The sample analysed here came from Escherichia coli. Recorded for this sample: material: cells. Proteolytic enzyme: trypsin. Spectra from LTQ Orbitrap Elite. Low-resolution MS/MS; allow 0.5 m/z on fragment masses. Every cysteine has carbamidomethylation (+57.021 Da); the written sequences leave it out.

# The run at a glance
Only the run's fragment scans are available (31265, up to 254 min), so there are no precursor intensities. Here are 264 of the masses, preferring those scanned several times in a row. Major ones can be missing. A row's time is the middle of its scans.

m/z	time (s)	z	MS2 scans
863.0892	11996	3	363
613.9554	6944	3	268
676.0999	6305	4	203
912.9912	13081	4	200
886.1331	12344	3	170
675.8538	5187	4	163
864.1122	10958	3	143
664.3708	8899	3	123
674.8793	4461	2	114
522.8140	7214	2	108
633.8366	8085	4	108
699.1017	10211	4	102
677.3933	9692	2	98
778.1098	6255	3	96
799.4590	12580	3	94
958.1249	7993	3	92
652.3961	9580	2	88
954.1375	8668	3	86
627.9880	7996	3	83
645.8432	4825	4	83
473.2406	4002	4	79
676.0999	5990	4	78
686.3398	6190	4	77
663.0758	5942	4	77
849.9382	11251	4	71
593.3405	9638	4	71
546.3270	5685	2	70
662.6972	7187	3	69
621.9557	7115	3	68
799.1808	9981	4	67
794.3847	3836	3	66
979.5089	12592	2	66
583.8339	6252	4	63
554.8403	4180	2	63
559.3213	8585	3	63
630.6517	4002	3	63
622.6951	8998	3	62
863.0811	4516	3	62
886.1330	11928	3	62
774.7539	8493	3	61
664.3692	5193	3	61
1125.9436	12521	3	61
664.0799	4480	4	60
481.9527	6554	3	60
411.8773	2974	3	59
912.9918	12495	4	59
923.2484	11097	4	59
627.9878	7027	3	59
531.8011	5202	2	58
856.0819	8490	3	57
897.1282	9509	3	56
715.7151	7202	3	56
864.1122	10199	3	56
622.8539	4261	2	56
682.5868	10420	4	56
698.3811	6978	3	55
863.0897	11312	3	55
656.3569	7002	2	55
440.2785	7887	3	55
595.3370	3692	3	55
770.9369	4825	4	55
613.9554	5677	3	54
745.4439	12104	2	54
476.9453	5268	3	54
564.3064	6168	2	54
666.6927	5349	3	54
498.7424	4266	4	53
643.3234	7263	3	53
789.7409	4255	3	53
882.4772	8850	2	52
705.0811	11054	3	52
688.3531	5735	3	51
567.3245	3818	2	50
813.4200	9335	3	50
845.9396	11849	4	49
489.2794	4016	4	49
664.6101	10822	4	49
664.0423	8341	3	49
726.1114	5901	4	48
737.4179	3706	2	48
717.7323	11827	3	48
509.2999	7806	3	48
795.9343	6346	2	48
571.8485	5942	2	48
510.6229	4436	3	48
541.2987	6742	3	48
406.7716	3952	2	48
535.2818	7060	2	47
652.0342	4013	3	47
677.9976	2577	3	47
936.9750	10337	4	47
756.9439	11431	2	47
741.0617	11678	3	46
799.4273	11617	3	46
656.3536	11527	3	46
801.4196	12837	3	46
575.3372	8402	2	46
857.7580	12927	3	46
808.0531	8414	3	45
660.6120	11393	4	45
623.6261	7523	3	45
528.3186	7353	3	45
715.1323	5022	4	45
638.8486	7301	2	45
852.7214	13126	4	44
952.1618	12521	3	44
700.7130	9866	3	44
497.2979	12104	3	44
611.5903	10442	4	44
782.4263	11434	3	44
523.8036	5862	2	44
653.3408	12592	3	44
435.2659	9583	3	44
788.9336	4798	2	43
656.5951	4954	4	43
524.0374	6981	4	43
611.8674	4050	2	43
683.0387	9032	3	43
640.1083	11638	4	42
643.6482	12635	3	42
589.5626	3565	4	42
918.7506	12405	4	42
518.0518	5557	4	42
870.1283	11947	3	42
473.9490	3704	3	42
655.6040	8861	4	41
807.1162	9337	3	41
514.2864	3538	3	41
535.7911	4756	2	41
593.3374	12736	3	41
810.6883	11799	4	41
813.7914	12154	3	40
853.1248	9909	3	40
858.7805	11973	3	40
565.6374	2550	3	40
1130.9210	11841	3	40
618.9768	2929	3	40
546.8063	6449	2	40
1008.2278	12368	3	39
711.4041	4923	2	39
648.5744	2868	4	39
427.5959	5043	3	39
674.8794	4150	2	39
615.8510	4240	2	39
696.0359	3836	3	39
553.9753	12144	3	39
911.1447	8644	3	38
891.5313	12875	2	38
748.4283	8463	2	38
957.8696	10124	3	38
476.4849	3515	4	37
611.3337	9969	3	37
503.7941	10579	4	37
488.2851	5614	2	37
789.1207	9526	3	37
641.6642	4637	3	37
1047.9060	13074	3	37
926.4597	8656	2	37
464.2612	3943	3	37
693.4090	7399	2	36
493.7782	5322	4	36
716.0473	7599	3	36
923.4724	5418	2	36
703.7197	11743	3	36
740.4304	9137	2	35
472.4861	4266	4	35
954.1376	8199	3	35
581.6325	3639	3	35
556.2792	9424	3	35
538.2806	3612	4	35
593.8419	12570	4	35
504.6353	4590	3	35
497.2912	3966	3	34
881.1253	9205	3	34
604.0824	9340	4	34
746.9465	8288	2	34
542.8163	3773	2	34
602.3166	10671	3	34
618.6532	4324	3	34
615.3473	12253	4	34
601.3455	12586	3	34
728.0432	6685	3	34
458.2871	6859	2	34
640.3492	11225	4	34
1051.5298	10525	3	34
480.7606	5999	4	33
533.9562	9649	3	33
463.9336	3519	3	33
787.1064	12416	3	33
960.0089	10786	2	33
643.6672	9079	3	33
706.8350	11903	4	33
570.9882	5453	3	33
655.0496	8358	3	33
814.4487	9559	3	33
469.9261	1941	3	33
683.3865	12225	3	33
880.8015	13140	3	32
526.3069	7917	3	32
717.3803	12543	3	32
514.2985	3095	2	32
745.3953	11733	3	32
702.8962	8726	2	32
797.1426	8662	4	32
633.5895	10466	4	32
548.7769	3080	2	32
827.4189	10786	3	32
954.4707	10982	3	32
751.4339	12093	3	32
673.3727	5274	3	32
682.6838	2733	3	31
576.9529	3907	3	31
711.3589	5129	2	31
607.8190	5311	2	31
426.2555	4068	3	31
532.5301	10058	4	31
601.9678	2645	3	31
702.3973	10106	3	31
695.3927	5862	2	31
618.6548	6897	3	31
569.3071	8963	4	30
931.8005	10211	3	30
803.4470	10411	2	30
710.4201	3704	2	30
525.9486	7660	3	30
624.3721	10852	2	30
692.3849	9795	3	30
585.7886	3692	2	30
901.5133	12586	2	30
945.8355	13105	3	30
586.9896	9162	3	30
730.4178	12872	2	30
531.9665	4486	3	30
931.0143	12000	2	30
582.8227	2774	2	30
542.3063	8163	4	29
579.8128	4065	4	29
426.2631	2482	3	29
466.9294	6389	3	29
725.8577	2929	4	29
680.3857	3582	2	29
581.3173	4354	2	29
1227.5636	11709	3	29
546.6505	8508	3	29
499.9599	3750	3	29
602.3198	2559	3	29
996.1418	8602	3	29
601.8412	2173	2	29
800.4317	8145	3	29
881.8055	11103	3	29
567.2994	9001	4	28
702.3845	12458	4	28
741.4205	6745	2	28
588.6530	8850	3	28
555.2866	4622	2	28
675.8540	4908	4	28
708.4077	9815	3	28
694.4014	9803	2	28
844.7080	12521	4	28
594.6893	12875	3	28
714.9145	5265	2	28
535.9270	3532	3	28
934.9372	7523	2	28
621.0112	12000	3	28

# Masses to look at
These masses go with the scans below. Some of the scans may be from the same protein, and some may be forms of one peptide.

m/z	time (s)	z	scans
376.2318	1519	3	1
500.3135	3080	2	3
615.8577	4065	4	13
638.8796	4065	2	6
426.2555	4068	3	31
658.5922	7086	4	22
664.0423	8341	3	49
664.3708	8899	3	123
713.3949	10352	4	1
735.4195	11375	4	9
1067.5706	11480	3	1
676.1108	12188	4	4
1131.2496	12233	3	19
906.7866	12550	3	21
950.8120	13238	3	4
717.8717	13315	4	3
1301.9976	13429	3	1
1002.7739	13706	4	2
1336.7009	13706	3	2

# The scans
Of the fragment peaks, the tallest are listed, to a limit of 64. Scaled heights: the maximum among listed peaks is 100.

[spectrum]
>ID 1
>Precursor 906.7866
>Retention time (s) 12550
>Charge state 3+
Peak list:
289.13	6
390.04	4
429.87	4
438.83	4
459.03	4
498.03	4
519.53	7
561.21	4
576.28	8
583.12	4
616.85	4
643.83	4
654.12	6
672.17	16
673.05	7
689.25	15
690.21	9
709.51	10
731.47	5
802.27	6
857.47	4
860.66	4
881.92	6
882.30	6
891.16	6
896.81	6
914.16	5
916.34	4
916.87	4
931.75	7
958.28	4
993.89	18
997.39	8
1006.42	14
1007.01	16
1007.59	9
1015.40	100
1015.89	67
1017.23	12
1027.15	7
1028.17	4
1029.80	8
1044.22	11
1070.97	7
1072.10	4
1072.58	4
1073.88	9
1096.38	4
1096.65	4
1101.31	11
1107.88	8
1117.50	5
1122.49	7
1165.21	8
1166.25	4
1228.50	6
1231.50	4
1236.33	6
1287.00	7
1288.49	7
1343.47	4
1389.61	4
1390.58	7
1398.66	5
Rank 1: ENNFALPAVNCVGTDSINAVLETAAK (99%)
Source protein: Fructose-bisphosphate aldolase class 2 (fbaA, P0AB72)
Labelled peaks:
459.03,y9(2+)
519.53,y5
576.28,b5
731.47,y7
802.27,b15(2+)
857.47,b8
882.30,y17(2+)
916.87,y9
931.75,y18(2+)
1007.01,y20-H2O(2+) or y20-NH3(2+)
1015.40,y20(2+)
1029.80,y10
1044.22,b20(2+)
1107.88,y22(2+)
1165.21,b22(2+)

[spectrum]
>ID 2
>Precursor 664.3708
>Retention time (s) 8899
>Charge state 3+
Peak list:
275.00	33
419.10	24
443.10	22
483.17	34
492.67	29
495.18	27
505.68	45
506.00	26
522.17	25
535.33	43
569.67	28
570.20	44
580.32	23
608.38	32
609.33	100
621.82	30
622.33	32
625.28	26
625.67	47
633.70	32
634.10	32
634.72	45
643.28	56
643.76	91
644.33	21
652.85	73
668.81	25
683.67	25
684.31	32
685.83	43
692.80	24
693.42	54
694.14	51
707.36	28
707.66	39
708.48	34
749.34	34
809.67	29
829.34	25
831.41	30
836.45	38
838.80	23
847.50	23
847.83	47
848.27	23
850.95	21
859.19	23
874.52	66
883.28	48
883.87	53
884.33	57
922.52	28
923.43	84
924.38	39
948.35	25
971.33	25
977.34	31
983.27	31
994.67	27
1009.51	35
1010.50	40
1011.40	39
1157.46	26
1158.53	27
Rank 1: VKAPVIVQFSN(deam)GGASFIAGK (90%) or VKAPVIVQ(deam)FSNGGASFIAGK (10%)
These differ only in where the modification sits.
Source protein: Fructose-bisphosphate aldolase class 2 (fbaA, P0AB72)
Labelled peaks for the first candidate:
275.00,y3
495.18,b5
505.68,y11(2+)
535.33,y5
608.38,b6
621.82,b12(2+)
622.33,y6
643.28,y13(2+)
685.83,b14(2+)
692.80,y14(2+)
693.42,y7
707.66,b7
749.34,y15(2+)
859.19,b17(2+)
922.52,y10
923.43,b19(2+)
1009.51,y11

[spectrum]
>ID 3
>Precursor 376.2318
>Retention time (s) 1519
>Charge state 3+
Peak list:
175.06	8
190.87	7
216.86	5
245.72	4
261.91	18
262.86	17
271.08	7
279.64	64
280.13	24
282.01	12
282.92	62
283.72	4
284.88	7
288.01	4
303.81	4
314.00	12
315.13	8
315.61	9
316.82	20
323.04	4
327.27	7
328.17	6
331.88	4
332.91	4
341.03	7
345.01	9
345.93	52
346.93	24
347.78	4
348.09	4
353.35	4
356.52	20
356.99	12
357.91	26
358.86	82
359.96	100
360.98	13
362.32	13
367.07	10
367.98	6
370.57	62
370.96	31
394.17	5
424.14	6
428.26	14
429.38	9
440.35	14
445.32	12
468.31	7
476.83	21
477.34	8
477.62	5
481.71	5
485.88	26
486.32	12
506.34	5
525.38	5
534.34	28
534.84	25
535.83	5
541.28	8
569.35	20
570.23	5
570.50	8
Rank 1: RLGIEINRR (99%)
Source protein: PhoH-like protein (ybeZ, P0A9K5)
Labelled peaks:
175.06,y1
279.64,y4(2+)
327.27,b3
370.57,precursor-H2O(3+)
428.26,y3-NH3
440.35,b4
445.32,y3
476.83,b8(2+) or y8-H2O(2+)
485.88,y8(2+)
569.35,b5
570.23,b5 13C

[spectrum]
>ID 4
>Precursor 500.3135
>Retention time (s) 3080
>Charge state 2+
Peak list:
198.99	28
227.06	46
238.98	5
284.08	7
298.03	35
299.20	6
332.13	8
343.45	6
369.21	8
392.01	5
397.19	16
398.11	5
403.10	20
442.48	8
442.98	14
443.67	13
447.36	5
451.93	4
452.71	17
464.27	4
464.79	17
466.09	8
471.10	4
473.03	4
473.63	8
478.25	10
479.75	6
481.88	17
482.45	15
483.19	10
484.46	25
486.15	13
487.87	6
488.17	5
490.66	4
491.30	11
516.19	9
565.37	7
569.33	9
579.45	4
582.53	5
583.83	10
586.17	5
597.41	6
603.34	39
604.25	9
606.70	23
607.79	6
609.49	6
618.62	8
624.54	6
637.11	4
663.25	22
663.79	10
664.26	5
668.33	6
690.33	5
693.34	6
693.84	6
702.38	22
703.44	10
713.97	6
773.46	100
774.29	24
Rank 1: ILKEIIDR (30%)
Source protein: Protease 2 (ptrB, P24555), if the peptide is right
Labelled peaks:
198.99,a2
227.06,b2
403.10,y3
484.46,b4
491.30,precursor-H2O(2+)
516.19,y4
579.45,b5-H2O
597.41,b5
693.34,b6-NH3
773.46,y6
774.29,y6 13C

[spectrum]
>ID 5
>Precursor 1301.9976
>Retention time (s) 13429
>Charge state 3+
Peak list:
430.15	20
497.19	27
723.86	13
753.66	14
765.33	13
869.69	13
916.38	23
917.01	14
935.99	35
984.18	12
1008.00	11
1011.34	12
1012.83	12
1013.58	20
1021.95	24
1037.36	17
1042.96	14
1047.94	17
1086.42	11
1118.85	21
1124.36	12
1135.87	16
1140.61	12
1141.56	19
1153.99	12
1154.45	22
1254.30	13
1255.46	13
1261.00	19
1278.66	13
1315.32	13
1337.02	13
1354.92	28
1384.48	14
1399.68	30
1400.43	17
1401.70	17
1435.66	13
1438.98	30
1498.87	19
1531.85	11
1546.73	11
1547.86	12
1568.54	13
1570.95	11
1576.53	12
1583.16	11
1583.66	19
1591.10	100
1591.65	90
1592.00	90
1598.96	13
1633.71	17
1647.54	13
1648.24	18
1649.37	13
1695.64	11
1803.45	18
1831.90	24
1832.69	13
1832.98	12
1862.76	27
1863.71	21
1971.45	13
Rank 1: LWFYLPVDYWHNVEPLPTSFWTEDVEVIALPK (90%)
Source protein: Xaa-Pro dipeptidase (pepQ, Q8X8I1)
Labelled peaks:
916.38,y16(2+)
1021.95,y18(2+)
1037.36,b16(2+)
1086.42,y19(2+)
1135.87,y20(2+) or b18(2+)
1261.00,y22(2+)
1399.68,y12
1435.66,y24(2+)
1546.73,y13
1547.86,y13 13C
1568.54,b25(2+)
1591.10,y27(2+)
1633.71,y14
1648.24,y28(2+)
1831.90,y16
1862.76,b14
1863.71,b14 13C

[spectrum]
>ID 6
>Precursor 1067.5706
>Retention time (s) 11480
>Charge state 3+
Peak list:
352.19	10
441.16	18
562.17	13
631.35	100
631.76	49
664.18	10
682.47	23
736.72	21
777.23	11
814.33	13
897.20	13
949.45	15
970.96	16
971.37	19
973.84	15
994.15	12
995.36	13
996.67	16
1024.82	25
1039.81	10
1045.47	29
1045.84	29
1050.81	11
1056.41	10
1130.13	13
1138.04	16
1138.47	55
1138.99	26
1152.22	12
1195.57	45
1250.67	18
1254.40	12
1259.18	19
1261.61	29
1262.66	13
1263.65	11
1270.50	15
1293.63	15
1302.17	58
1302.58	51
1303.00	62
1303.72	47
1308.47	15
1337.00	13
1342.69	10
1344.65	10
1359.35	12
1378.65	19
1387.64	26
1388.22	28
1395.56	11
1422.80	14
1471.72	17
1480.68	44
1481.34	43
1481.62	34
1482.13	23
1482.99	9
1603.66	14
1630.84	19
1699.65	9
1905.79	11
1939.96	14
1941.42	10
Rank 1: IQDAGLSQISVTNSAINNLPPDVDLVITHR (90%)
Source protein: PTS system mannitol-specific EIICBA component (mtlA, P00550)
Labelled peaks:
631.35,y11(2+)
970.96,b19(2+)
1045.47,y19(2+)
1138.47,y21(2+)
1195.57,b12-H2O
1261.61,y11
1262.66,y11 13C
1302.17,y24(2+)
1387.64,y26(2+)
1422.80,y27(2+)
1480.68,y28(2+)
1939.96,b19

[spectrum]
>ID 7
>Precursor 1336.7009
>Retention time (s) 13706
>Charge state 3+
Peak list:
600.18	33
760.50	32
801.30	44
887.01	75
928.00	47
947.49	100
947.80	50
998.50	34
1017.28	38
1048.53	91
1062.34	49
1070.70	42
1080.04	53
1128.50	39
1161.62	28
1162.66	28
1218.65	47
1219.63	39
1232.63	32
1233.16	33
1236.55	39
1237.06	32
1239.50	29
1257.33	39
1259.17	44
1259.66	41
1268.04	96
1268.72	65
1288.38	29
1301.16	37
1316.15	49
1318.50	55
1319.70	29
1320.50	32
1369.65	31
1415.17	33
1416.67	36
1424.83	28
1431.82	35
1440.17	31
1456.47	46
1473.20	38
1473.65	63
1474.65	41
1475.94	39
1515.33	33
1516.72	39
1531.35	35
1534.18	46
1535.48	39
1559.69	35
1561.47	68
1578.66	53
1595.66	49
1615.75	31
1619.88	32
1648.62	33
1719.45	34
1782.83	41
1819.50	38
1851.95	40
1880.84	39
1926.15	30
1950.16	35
Rank 1: ELASLLSDFGLDIVAQTDLGVDSAEETGLTFIENAILK (90%)
Source protein: dITP/XTP pyrophosphatase (rdgB, P52061)
Labelled peaks:
947.49,y8
1048.53,y9
1070.70,b21-H2O(2+)
1080.04,b21(2+)
1161.62,y10
1218.65,y11
1219.63,y11 13C
1232.63,y23(2+)
1268.04,y24(2+)
1319.70,y12
1415.17,b28-H2O(2+)
1431.82,y27(2+)
1473.65,b14
1474.65,b14 13C
1516.72,y29(2+)
1531.35,b30(2+)
1782.83,b34(2+)

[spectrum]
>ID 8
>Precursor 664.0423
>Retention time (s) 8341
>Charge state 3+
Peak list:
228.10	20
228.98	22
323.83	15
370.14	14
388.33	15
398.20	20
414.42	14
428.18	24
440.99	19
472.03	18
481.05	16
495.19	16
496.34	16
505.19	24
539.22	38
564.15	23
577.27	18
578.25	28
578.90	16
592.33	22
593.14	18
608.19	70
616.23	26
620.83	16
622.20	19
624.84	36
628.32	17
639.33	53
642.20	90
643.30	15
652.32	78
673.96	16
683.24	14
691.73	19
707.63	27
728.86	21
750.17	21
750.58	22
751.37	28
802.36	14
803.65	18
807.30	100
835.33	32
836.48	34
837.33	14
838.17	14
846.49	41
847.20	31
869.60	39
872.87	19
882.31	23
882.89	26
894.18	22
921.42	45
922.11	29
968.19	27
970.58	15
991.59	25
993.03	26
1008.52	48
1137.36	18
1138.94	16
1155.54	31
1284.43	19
Compared with scan 2, this peptide measures about 0.99 Da lighter. Recurring here: scan 2's b5, b6, b7, y6 and y11(2+).
Rank 1: VKAPVIVQFSNGGASFIAGK (99%)
Source protein: Fructose-bisphosphate aldolase class 2 (fbaA, P0AB72)
Labelled peaks:
228.10,b2
370.14,y4-H2O
388.33,y4
495.19,b5
505.19,y11(2+)
578.25,y12(2+)
592.33,b11(2+)
608.19,b6
620.83,b12(2+)
622.20,y6
642.20,y13(2+)
691.73,y14(2+)
707.63,b7
728.86,b15(2+)
750.58,y8
802.36,b16(2+)
807.30,y9
835.33,b8
846.49,y17(2+)
882.31,y18(2+)
894.18,b18(2+)
921.42,y10
1008.52,y11
1155.54,y12

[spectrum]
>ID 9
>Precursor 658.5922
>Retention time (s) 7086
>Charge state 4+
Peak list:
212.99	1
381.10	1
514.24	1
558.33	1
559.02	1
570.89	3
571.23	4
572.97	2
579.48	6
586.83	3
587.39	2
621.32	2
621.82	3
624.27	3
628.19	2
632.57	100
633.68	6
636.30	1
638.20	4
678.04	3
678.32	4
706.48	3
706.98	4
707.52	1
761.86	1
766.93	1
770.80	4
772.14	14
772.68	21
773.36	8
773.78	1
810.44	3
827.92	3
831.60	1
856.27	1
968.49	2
Rank 1: GSDLVVTAIAEGRKAADGIM(ox)NWLEV (60%)
Source protein: Glutamate synthase [NADPH] small chain (gltD, P09832), if the peptide is right
Labelled peaks:
571.23,b6
827.92,b17(2+)

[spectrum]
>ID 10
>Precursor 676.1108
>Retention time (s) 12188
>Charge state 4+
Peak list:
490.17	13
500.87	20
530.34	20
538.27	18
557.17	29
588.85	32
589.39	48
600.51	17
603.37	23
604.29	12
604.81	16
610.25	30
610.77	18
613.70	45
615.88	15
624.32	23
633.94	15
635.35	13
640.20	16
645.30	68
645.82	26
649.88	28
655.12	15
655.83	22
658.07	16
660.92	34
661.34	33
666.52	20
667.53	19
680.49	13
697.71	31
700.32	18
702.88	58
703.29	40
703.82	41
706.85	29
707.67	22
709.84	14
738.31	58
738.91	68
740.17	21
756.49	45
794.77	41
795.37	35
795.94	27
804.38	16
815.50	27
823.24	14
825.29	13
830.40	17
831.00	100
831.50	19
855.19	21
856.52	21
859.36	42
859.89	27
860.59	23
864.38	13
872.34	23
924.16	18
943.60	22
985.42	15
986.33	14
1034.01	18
Rank 1: VIKESLWQELADITDKTQLEWR (99%)
Source protein: Uncharacterized protein YbeL (ybeL, P0AAU1)
Labelled peaks:
490.17,y3
588.85,y9(2+)
603.37,y4
702.88,y11(2+)
706.85,b12(2+)
738.31,y12(2+) or b19(3+)
794.77,y13(2+)
856.52,b7
859.36,y14(2+)

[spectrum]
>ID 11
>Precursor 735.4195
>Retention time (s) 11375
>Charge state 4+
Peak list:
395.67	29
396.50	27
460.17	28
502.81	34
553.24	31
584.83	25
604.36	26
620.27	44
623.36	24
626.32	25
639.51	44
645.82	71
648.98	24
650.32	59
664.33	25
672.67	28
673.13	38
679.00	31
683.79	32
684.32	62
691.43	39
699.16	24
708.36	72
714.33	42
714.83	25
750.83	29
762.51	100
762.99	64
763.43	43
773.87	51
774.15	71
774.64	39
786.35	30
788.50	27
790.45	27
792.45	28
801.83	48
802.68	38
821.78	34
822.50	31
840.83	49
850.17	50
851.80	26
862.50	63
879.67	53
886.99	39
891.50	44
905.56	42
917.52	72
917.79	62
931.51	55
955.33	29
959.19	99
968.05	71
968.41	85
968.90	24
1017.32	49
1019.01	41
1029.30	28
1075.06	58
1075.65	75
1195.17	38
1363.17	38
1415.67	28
Rank 1: RVPLGVIGVIYEARPNVTVDVASLCLK (99%)
Source protein: Gamma-glutamyl phosphate reductase (proA, Q8X7N4)
Labelled peaks:
395.67,y7(2+)
584.83,b11(2+)
604.36,b6-H2O
620.27,y5
645.82,y17(3+) or b18(3+)
648.98,b12(2+)
679.00,b19(3+)
684.32,b13(2+)
691.43,y6
708.36,y13(2+)
762.51,b14(2+)
786.35,y14(2+)
790.45,y7
792.45,b8
821.78,y15(2+)
891.50,b9
905.56,y8
917.52,b17(2+)
968.05,y17(2+) or b18(2+)
1075.06,b20(2+)
1415.67,y13

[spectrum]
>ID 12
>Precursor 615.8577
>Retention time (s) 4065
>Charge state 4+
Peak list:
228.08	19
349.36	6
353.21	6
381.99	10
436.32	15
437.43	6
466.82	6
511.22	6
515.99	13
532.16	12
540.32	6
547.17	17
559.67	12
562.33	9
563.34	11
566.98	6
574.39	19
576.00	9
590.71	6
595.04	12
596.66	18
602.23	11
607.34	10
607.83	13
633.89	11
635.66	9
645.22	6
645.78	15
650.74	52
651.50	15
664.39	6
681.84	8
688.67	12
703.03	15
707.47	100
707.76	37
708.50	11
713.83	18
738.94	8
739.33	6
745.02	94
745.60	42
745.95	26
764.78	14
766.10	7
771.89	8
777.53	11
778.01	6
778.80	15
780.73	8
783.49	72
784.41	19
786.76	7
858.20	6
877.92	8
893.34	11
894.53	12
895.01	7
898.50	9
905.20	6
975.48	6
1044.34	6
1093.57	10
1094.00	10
Rank 1: no reliable match

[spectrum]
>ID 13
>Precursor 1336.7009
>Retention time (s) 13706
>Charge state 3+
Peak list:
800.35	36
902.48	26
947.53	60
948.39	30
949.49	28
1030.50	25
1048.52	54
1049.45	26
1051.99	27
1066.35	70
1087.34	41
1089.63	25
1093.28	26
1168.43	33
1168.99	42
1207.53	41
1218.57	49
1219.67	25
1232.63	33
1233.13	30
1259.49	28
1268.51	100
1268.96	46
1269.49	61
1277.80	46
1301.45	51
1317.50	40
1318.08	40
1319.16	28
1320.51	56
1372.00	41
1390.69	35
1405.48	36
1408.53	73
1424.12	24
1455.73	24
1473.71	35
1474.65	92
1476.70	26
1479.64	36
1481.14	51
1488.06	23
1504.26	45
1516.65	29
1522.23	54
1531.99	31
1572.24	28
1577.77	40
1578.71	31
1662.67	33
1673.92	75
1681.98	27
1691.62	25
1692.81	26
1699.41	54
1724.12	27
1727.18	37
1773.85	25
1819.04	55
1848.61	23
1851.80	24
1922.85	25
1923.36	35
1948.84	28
Same precursor as scan 7 and at about the same time. Recurring here: that scan's b14, y8, y9, y11, y23(2+), y24(2+) and y29(2+).
Rank 1: ELASLLSDFGLDIVAQTDLGVDSAEETGLTFIENAILK (90%)
Source protein: dITP/XTP pyrophosphatase (rdgB, P52061)
Labelled peaks:
800.35,y7
947.53,y8
948.39,y8 13C
1030.50,y9-H2O or b20(2+)
1048.52,y9
1049.45,y9 13C
1051.99,y20-NH3(2+) or y20-H2O(2+)
1168.99,y22(2+)
1218.57,y11
1219.67,y11 13C
1232.63,y23(2+)
1268.51,y24(2+)
1318.08,y25(2+)
1424.12,b28(2+)
1455.73,b14-H2O
1473.71,b14
1481.14,b29(2+)
1488.06,y28(2+)
1516.65,y29(2+)
1522.23,b30-H2O(2+)
1577.77,y14
1578.71,y14 13C
1691.62,y32(2+)
1773.85,b17

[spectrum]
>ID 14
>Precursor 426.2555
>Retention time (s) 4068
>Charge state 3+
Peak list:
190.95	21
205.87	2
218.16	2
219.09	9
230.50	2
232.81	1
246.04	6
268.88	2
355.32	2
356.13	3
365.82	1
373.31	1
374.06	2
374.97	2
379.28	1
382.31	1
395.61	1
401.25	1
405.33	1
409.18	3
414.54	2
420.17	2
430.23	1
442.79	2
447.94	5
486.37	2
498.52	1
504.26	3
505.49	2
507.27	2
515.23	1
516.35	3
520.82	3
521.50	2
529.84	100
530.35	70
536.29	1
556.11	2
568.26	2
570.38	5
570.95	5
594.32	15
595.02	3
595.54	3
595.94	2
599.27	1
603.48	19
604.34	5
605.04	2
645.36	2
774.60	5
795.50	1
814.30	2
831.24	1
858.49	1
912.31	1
Rank 1: AFSILLKEEVK (99%)
Source protein: Aspartate ammonia-lyase (aspA, Q8XDS0)
Labelled peaks:
190.95,a2
219.09,b2
246.04,y2
442.79,b8-H2O(2+)
504.26,y4
516.35,b9(2+)
520.82,y9-H2O(2+)
529.84,y9(2+)
594.32,y10-H2O(2+)
603.48,y10(2+)

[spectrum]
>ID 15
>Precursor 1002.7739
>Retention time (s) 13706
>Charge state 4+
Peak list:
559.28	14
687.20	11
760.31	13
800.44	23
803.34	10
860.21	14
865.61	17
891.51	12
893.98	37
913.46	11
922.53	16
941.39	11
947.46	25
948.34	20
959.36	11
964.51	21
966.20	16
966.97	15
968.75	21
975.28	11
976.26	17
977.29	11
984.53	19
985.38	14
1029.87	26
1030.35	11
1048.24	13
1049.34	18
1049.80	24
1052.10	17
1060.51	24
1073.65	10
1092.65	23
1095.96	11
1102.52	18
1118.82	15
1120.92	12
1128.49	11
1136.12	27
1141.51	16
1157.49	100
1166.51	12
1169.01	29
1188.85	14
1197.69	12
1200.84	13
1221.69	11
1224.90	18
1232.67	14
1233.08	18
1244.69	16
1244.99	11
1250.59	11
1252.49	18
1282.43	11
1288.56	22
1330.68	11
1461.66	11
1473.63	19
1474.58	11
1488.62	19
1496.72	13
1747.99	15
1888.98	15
Same neutral mass as scan 7, in a different charge state and at about the same time. The peaks in common include scan 7's b14, y8 and y23(2+).
Rank 1: ELASLLSDFGLDIVAQTDLGVDSAEETGLTFIENAILK (90%)
Source protein: dITP/XTP pyrophosphatase (rdgB, P52061)
Labelled peaks:
687.20,y6
800.44,y7
947.46,y8
976.26,b9
977.29,b9 13C
1029.87,b20(2+)
1060.51,y20(2+)
1169.01,y22(2+)
1232.67,y23(2+)
1473.63,b14
1474.58,b14 13C
1488.62,y28(2+)
1747.99,y33(2+)
1888.98,b18

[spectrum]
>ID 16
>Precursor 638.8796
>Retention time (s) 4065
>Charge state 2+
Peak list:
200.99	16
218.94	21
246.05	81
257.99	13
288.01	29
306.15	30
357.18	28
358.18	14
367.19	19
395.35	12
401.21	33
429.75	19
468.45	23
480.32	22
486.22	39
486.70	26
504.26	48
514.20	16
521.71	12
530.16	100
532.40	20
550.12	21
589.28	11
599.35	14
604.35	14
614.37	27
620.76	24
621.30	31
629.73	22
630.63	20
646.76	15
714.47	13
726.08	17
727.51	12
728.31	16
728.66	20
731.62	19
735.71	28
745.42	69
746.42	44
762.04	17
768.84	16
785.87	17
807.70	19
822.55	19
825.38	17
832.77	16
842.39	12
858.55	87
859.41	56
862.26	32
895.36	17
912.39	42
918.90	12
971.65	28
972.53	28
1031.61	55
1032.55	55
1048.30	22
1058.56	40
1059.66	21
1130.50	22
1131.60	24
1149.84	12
The same neutral mass as scan 14, in a different charge state and at about the same time. The peaks in common include that scan's y2, y4 and y9(2+).
Rank 1: AFSILLKEEVK (99%)
Source protein: Aspartate ammonia-lyase (aspA, Q8XDS0)
Labelled peaks:
246.05,y2
306.15,b3
357.18,y3-H2O
401.21,b4-H2O
429.75,y7(2+)
486.22,y8(2+) or y4-H2O
504.26,y4
530.16,y9(2+)
532.40,b5
614.37,y5-H2O
629.73,precursor-H2O(2+)
745.42,y6
858.55,y7
859.41,y7 13C
971.65,y8
1031.61,b9
1058.56,y9
1059.66,y9 13C

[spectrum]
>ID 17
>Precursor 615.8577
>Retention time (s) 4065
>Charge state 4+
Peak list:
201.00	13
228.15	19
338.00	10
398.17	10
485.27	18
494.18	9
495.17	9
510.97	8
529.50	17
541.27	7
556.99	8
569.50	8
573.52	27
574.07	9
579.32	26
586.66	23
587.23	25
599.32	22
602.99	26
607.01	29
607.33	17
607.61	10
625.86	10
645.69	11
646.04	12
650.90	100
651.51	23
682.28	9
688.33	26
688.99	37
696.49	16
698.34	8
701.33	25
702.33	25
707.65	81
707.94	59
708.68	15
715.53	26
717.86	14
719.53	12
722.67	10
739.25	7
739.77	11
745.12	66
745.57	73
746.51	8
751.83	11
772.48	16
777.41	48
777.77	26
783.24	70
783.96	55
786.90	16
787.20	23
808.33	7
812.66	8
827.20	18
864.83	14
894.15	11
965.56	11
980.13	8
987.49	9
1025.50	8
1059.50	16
Rank 1: no reliable match

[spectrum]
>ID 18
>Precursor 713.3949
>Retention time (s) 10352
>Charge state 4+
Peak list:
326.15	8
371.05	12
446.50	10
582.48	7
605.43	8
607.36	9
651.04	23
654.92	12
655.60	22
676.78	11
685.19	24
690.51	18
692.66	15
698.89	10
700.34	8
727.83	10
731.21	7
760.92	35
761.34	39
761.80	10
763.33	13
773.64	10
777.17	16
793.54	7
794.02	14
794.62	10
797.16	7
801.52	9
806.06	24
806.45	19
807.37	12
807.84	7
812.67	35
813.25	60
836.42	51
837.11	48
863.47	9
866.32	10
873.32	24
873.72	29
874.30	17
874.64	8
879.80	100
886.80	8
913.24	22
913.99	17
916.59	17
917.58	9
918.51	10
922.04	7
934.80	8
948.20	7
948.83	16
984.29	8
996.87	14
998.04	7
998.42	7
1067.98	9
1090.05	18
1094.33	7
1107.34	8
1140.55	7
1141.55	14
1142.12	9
Rank 1: LTEAGVTSVVGLLGTDSISRHPESLLAK (99%)
Source protein: Isoaspartyl dipeptidase (iadA, P39377)
Labelled peaks:
326.15,b3-H2O
698.89,b21(3+)
760.92,y22(3+)
794.02,y23(3+)
806.06,y15(2+)
813.25,y24(3+)
836.42,y25(3+)
879.80,y26(3+)
1090.05,y21(2+)
1140.55,y22(2+)

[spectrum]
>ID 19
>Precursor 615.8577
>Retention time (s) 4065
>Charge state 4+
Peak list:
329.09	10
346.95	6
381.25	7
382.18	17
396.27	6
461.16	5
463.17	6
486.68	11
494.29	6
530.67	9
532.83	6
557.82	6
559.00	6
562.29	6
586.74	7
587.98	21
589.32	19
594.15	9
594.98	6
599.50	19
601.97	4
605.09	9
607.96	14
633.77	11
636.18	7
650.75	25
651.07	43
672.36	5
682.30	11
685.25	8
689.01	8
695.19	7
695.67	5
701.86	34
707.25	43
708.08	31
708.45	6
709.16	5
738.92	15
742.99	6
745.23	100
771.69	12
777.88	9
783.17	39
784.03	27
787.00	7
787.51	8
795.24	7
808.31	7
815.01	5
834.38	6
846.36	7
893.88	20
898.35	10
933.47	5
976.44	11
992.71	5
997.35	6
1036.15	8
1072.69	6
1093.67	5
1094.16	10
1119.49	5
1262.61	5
Rank 1: IKFSATLLATLIAASVN(deam)AATVDLR (30%)
Source protein: 2',3'-cyclic-nucleotide 2'-phosphodiesterase/3'-nucleotidase (cpdB, P08331), if the peptide is right
Labelled peaks:
381.25,b7(2+)
651.07,y13(2+)
672.36,b13(2+)
745.23,y7
783.17,y23(3+)
893.88,b18(2+)

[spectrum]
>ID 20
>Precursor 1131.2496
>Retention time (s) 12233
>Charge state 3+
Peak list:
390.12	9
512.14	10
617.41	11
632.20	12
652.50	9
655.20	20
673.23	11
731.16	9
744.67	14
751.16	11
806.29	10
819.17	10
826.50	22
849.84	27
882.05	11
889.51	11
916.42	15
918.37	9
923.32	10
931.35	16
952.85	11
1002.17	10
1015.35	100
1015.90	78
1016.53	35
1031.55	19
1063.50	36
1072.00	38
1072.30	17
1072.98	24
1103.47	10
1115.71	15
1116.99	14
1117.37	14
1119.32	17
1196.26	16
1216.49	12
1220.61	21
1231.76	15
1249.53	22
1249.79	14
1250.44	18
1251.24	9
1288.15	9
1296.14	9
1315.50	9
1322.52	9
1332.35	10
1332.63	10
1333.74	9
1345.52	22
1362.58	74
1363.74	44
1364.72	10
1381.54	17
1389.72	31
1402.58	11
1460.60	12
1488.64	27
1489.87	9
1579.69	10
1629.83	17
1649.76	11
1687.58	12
Rank 1: VFQVAKENN(deam)FALPAVNCVGTDSINAVLETAAK (50%) or VFQVAKEN(deam)NFALPAVNCVGTDSINAVLETAAK (35%) or VFQ(deam)VAKENNFALPAVNCVGTDSINAVLETAAK (10%)
These differ only in where the modification sits.
Source protein: Fructose-bisphosphate aldolase class 2 (fbaA, P0AB72)
Labelled peaks for the first candidate:
390.12,y4
632.20,y6
673.23,b6
731.16,y7
882.05,y17(2+)
916.42,y9 or b8
931.35,y18(2+)
952.85,b17(2+)
1002.17,b18(2+)
1015.35,y20(2+)
1031.55,b9
1063.50,y21-H2O(2+) or y21-NH3(2+)
1072.00,y21(2+)
1231.76,y12
1249.53,b11
1332.63,y13
1333.74,y13 13C
1362.58,b12
1363.74,b12 13C
1389.72,y14
1488.64,y15
1629.83,b15

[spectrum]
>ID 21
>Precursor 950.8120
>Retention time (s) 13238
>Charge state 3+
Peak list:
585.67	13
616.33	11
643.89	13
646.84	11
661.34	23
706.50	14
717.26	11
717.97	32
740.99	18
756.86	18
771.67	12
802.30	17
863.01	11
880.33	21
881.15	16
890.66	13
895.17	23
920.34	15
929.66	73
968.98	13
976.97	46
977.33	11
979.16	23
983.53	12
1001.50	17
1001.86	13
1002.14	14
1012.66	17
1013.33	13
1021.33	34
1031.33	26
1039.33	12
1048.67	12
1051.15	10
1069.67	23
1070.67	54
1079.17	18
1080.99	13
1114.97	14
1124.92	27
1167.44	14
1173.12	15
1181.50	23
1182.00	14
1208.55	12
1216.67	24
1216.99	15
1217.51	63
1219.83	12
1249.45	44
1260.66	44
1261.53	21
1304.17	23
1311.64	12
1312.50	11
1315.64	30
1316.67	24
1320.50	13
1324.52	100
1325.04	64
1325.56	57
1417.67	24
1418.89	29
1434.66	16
Rank 1: YYNPAIHTAAFALPQYLQDALASQPS (90%)
Source protein: Polyamine aminopropyltransferase (speE, P09158)
Labelled peaks:
717.26,b13(2+)
1013.33,b9-H2O
1031.33,b9
1124.92,b20(2+)
1181.50,b21(2+)
1217.51,b22(2+)
1249.45,b11
1260.66,b23(2+)
1315.64,b24-H2O(2+)
1320.50,y12 or b12
1324.52,b24(2+)
1417.67,y13

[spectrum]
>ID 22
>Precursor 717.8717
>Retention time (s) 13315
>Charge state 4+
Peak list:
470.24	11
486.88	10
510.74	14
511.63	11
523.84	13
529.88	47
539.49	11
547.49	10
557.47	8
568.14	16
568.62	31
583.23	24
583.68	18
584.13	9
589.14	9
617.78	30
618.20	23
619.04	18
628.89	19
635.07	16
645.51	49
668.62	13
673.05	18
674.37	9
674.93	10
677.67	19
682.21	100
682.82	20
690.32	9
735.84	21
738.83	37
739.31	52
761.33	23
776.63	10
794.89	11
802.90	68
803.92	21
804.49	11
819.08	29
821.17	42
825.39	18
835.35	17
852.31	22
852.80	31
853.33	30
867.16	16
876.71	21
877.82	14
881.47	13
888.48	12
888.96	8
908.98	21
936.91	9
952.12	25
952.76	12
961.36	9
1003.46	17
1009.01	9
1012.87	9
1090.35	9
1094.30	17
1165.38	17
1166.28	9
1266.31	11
Rank 1: SGPGDEFYLQAVQELVDSALAHRIPR (99%)
Source protein: Protein YeeZ (yeeZ, P0AD13)
Labelled peaks:
568.62,y10(2+) or y15(3+)
617.78,y11(2+)
690.32,b7
739.31,y13(2+)
761.33,b14(2+)
802.90,y14(2+)
835.35,b8-H2O
852.80,y15(2+)
853.33,b8
952.12,y17(2+)
1090.35,y19(2+)
1094.30,b10
1165.38,b11
1166.28,b11 13C

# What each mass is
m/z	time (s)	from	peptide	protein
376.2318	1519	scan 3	RLGIEINRR	ybeZ
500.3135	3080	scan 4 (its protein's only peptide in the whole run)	ILKEIIDR (only a guess)	ptrB, if the peptide is right (rests on one peptide)
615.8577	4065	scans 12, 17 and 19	IKFSATLLATLIAASVN(deam)AATVDLR (only a guess)	cpdB, if the peptide is right
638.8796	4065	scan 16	AFSILLKEEVK	aspA
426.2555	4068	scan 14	AFSILLKEEVK	aspA
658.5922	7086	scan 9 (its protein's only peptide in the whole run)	GSDLVVTAIAEGRKAADGIM(ox)NWLEV (uncertain)	gltD, if the peptide is right (rests on one peptide)
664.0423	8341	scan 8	VKAPVIVQFSNGGASFIAGK	fbaA
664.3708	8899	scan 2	VKAPVIVQFSN(deam)GGASFIAGK (site uncertain)	fbaA
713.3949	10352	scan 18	LTEAGVTSVVGLLGTDSISRHPESLLAK	iadA
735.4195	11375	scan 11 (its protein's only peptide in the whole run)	RVPLGVIGVIYEARPNVTVDVASLCLK	proA (rests on one peptide)
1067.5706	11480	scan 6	IQDAGLSQISVTNSAINNLPPDVDLVITHR	mtlA
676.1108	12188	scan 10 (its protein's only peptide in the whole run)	VIKESLWQELADITDKTQLEWR	ybeL (rests on one peptide)
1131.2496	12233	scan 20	VFQVAKENN(deam)FALPAVNCVGTDSINAVLETAAK (site uncertain)	fbaA
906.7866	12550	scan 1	ENNFALPAVNCVGTDSINAVLETAAK	fbaA
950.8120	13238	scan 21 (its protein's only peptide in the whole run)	YYNPAIHTAAFALPQYLQDALASQPS	speE (rests on one peptide)
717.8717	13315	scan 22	SGPGDEFYLQAVQELVDSALAHRIPR	yeeZ
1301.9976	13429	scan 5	LWFYLPVDYWHNVEPLPTSFWTEDVEVIALPK	pepQ
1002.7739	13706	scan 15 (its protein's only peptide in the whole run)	ELASLLSDFGLDIVAQTDLGVDSAEETGLTFIENAILK	rdgB (rests on one peptide)
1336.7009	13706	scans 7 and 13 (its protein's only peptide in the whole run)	ELASLLSDFGLDIVAQTDLGVDSAEETGLTFIENAILK	rdgB (rests on one peptide)

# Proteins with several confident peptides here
- Scans 1, 2, 8 and 20: 3 peptides of Fructose-bisphosphate aldolase class 2 (fbaA, P0AB72). These scans cover residues 21-72 of its 359 residues.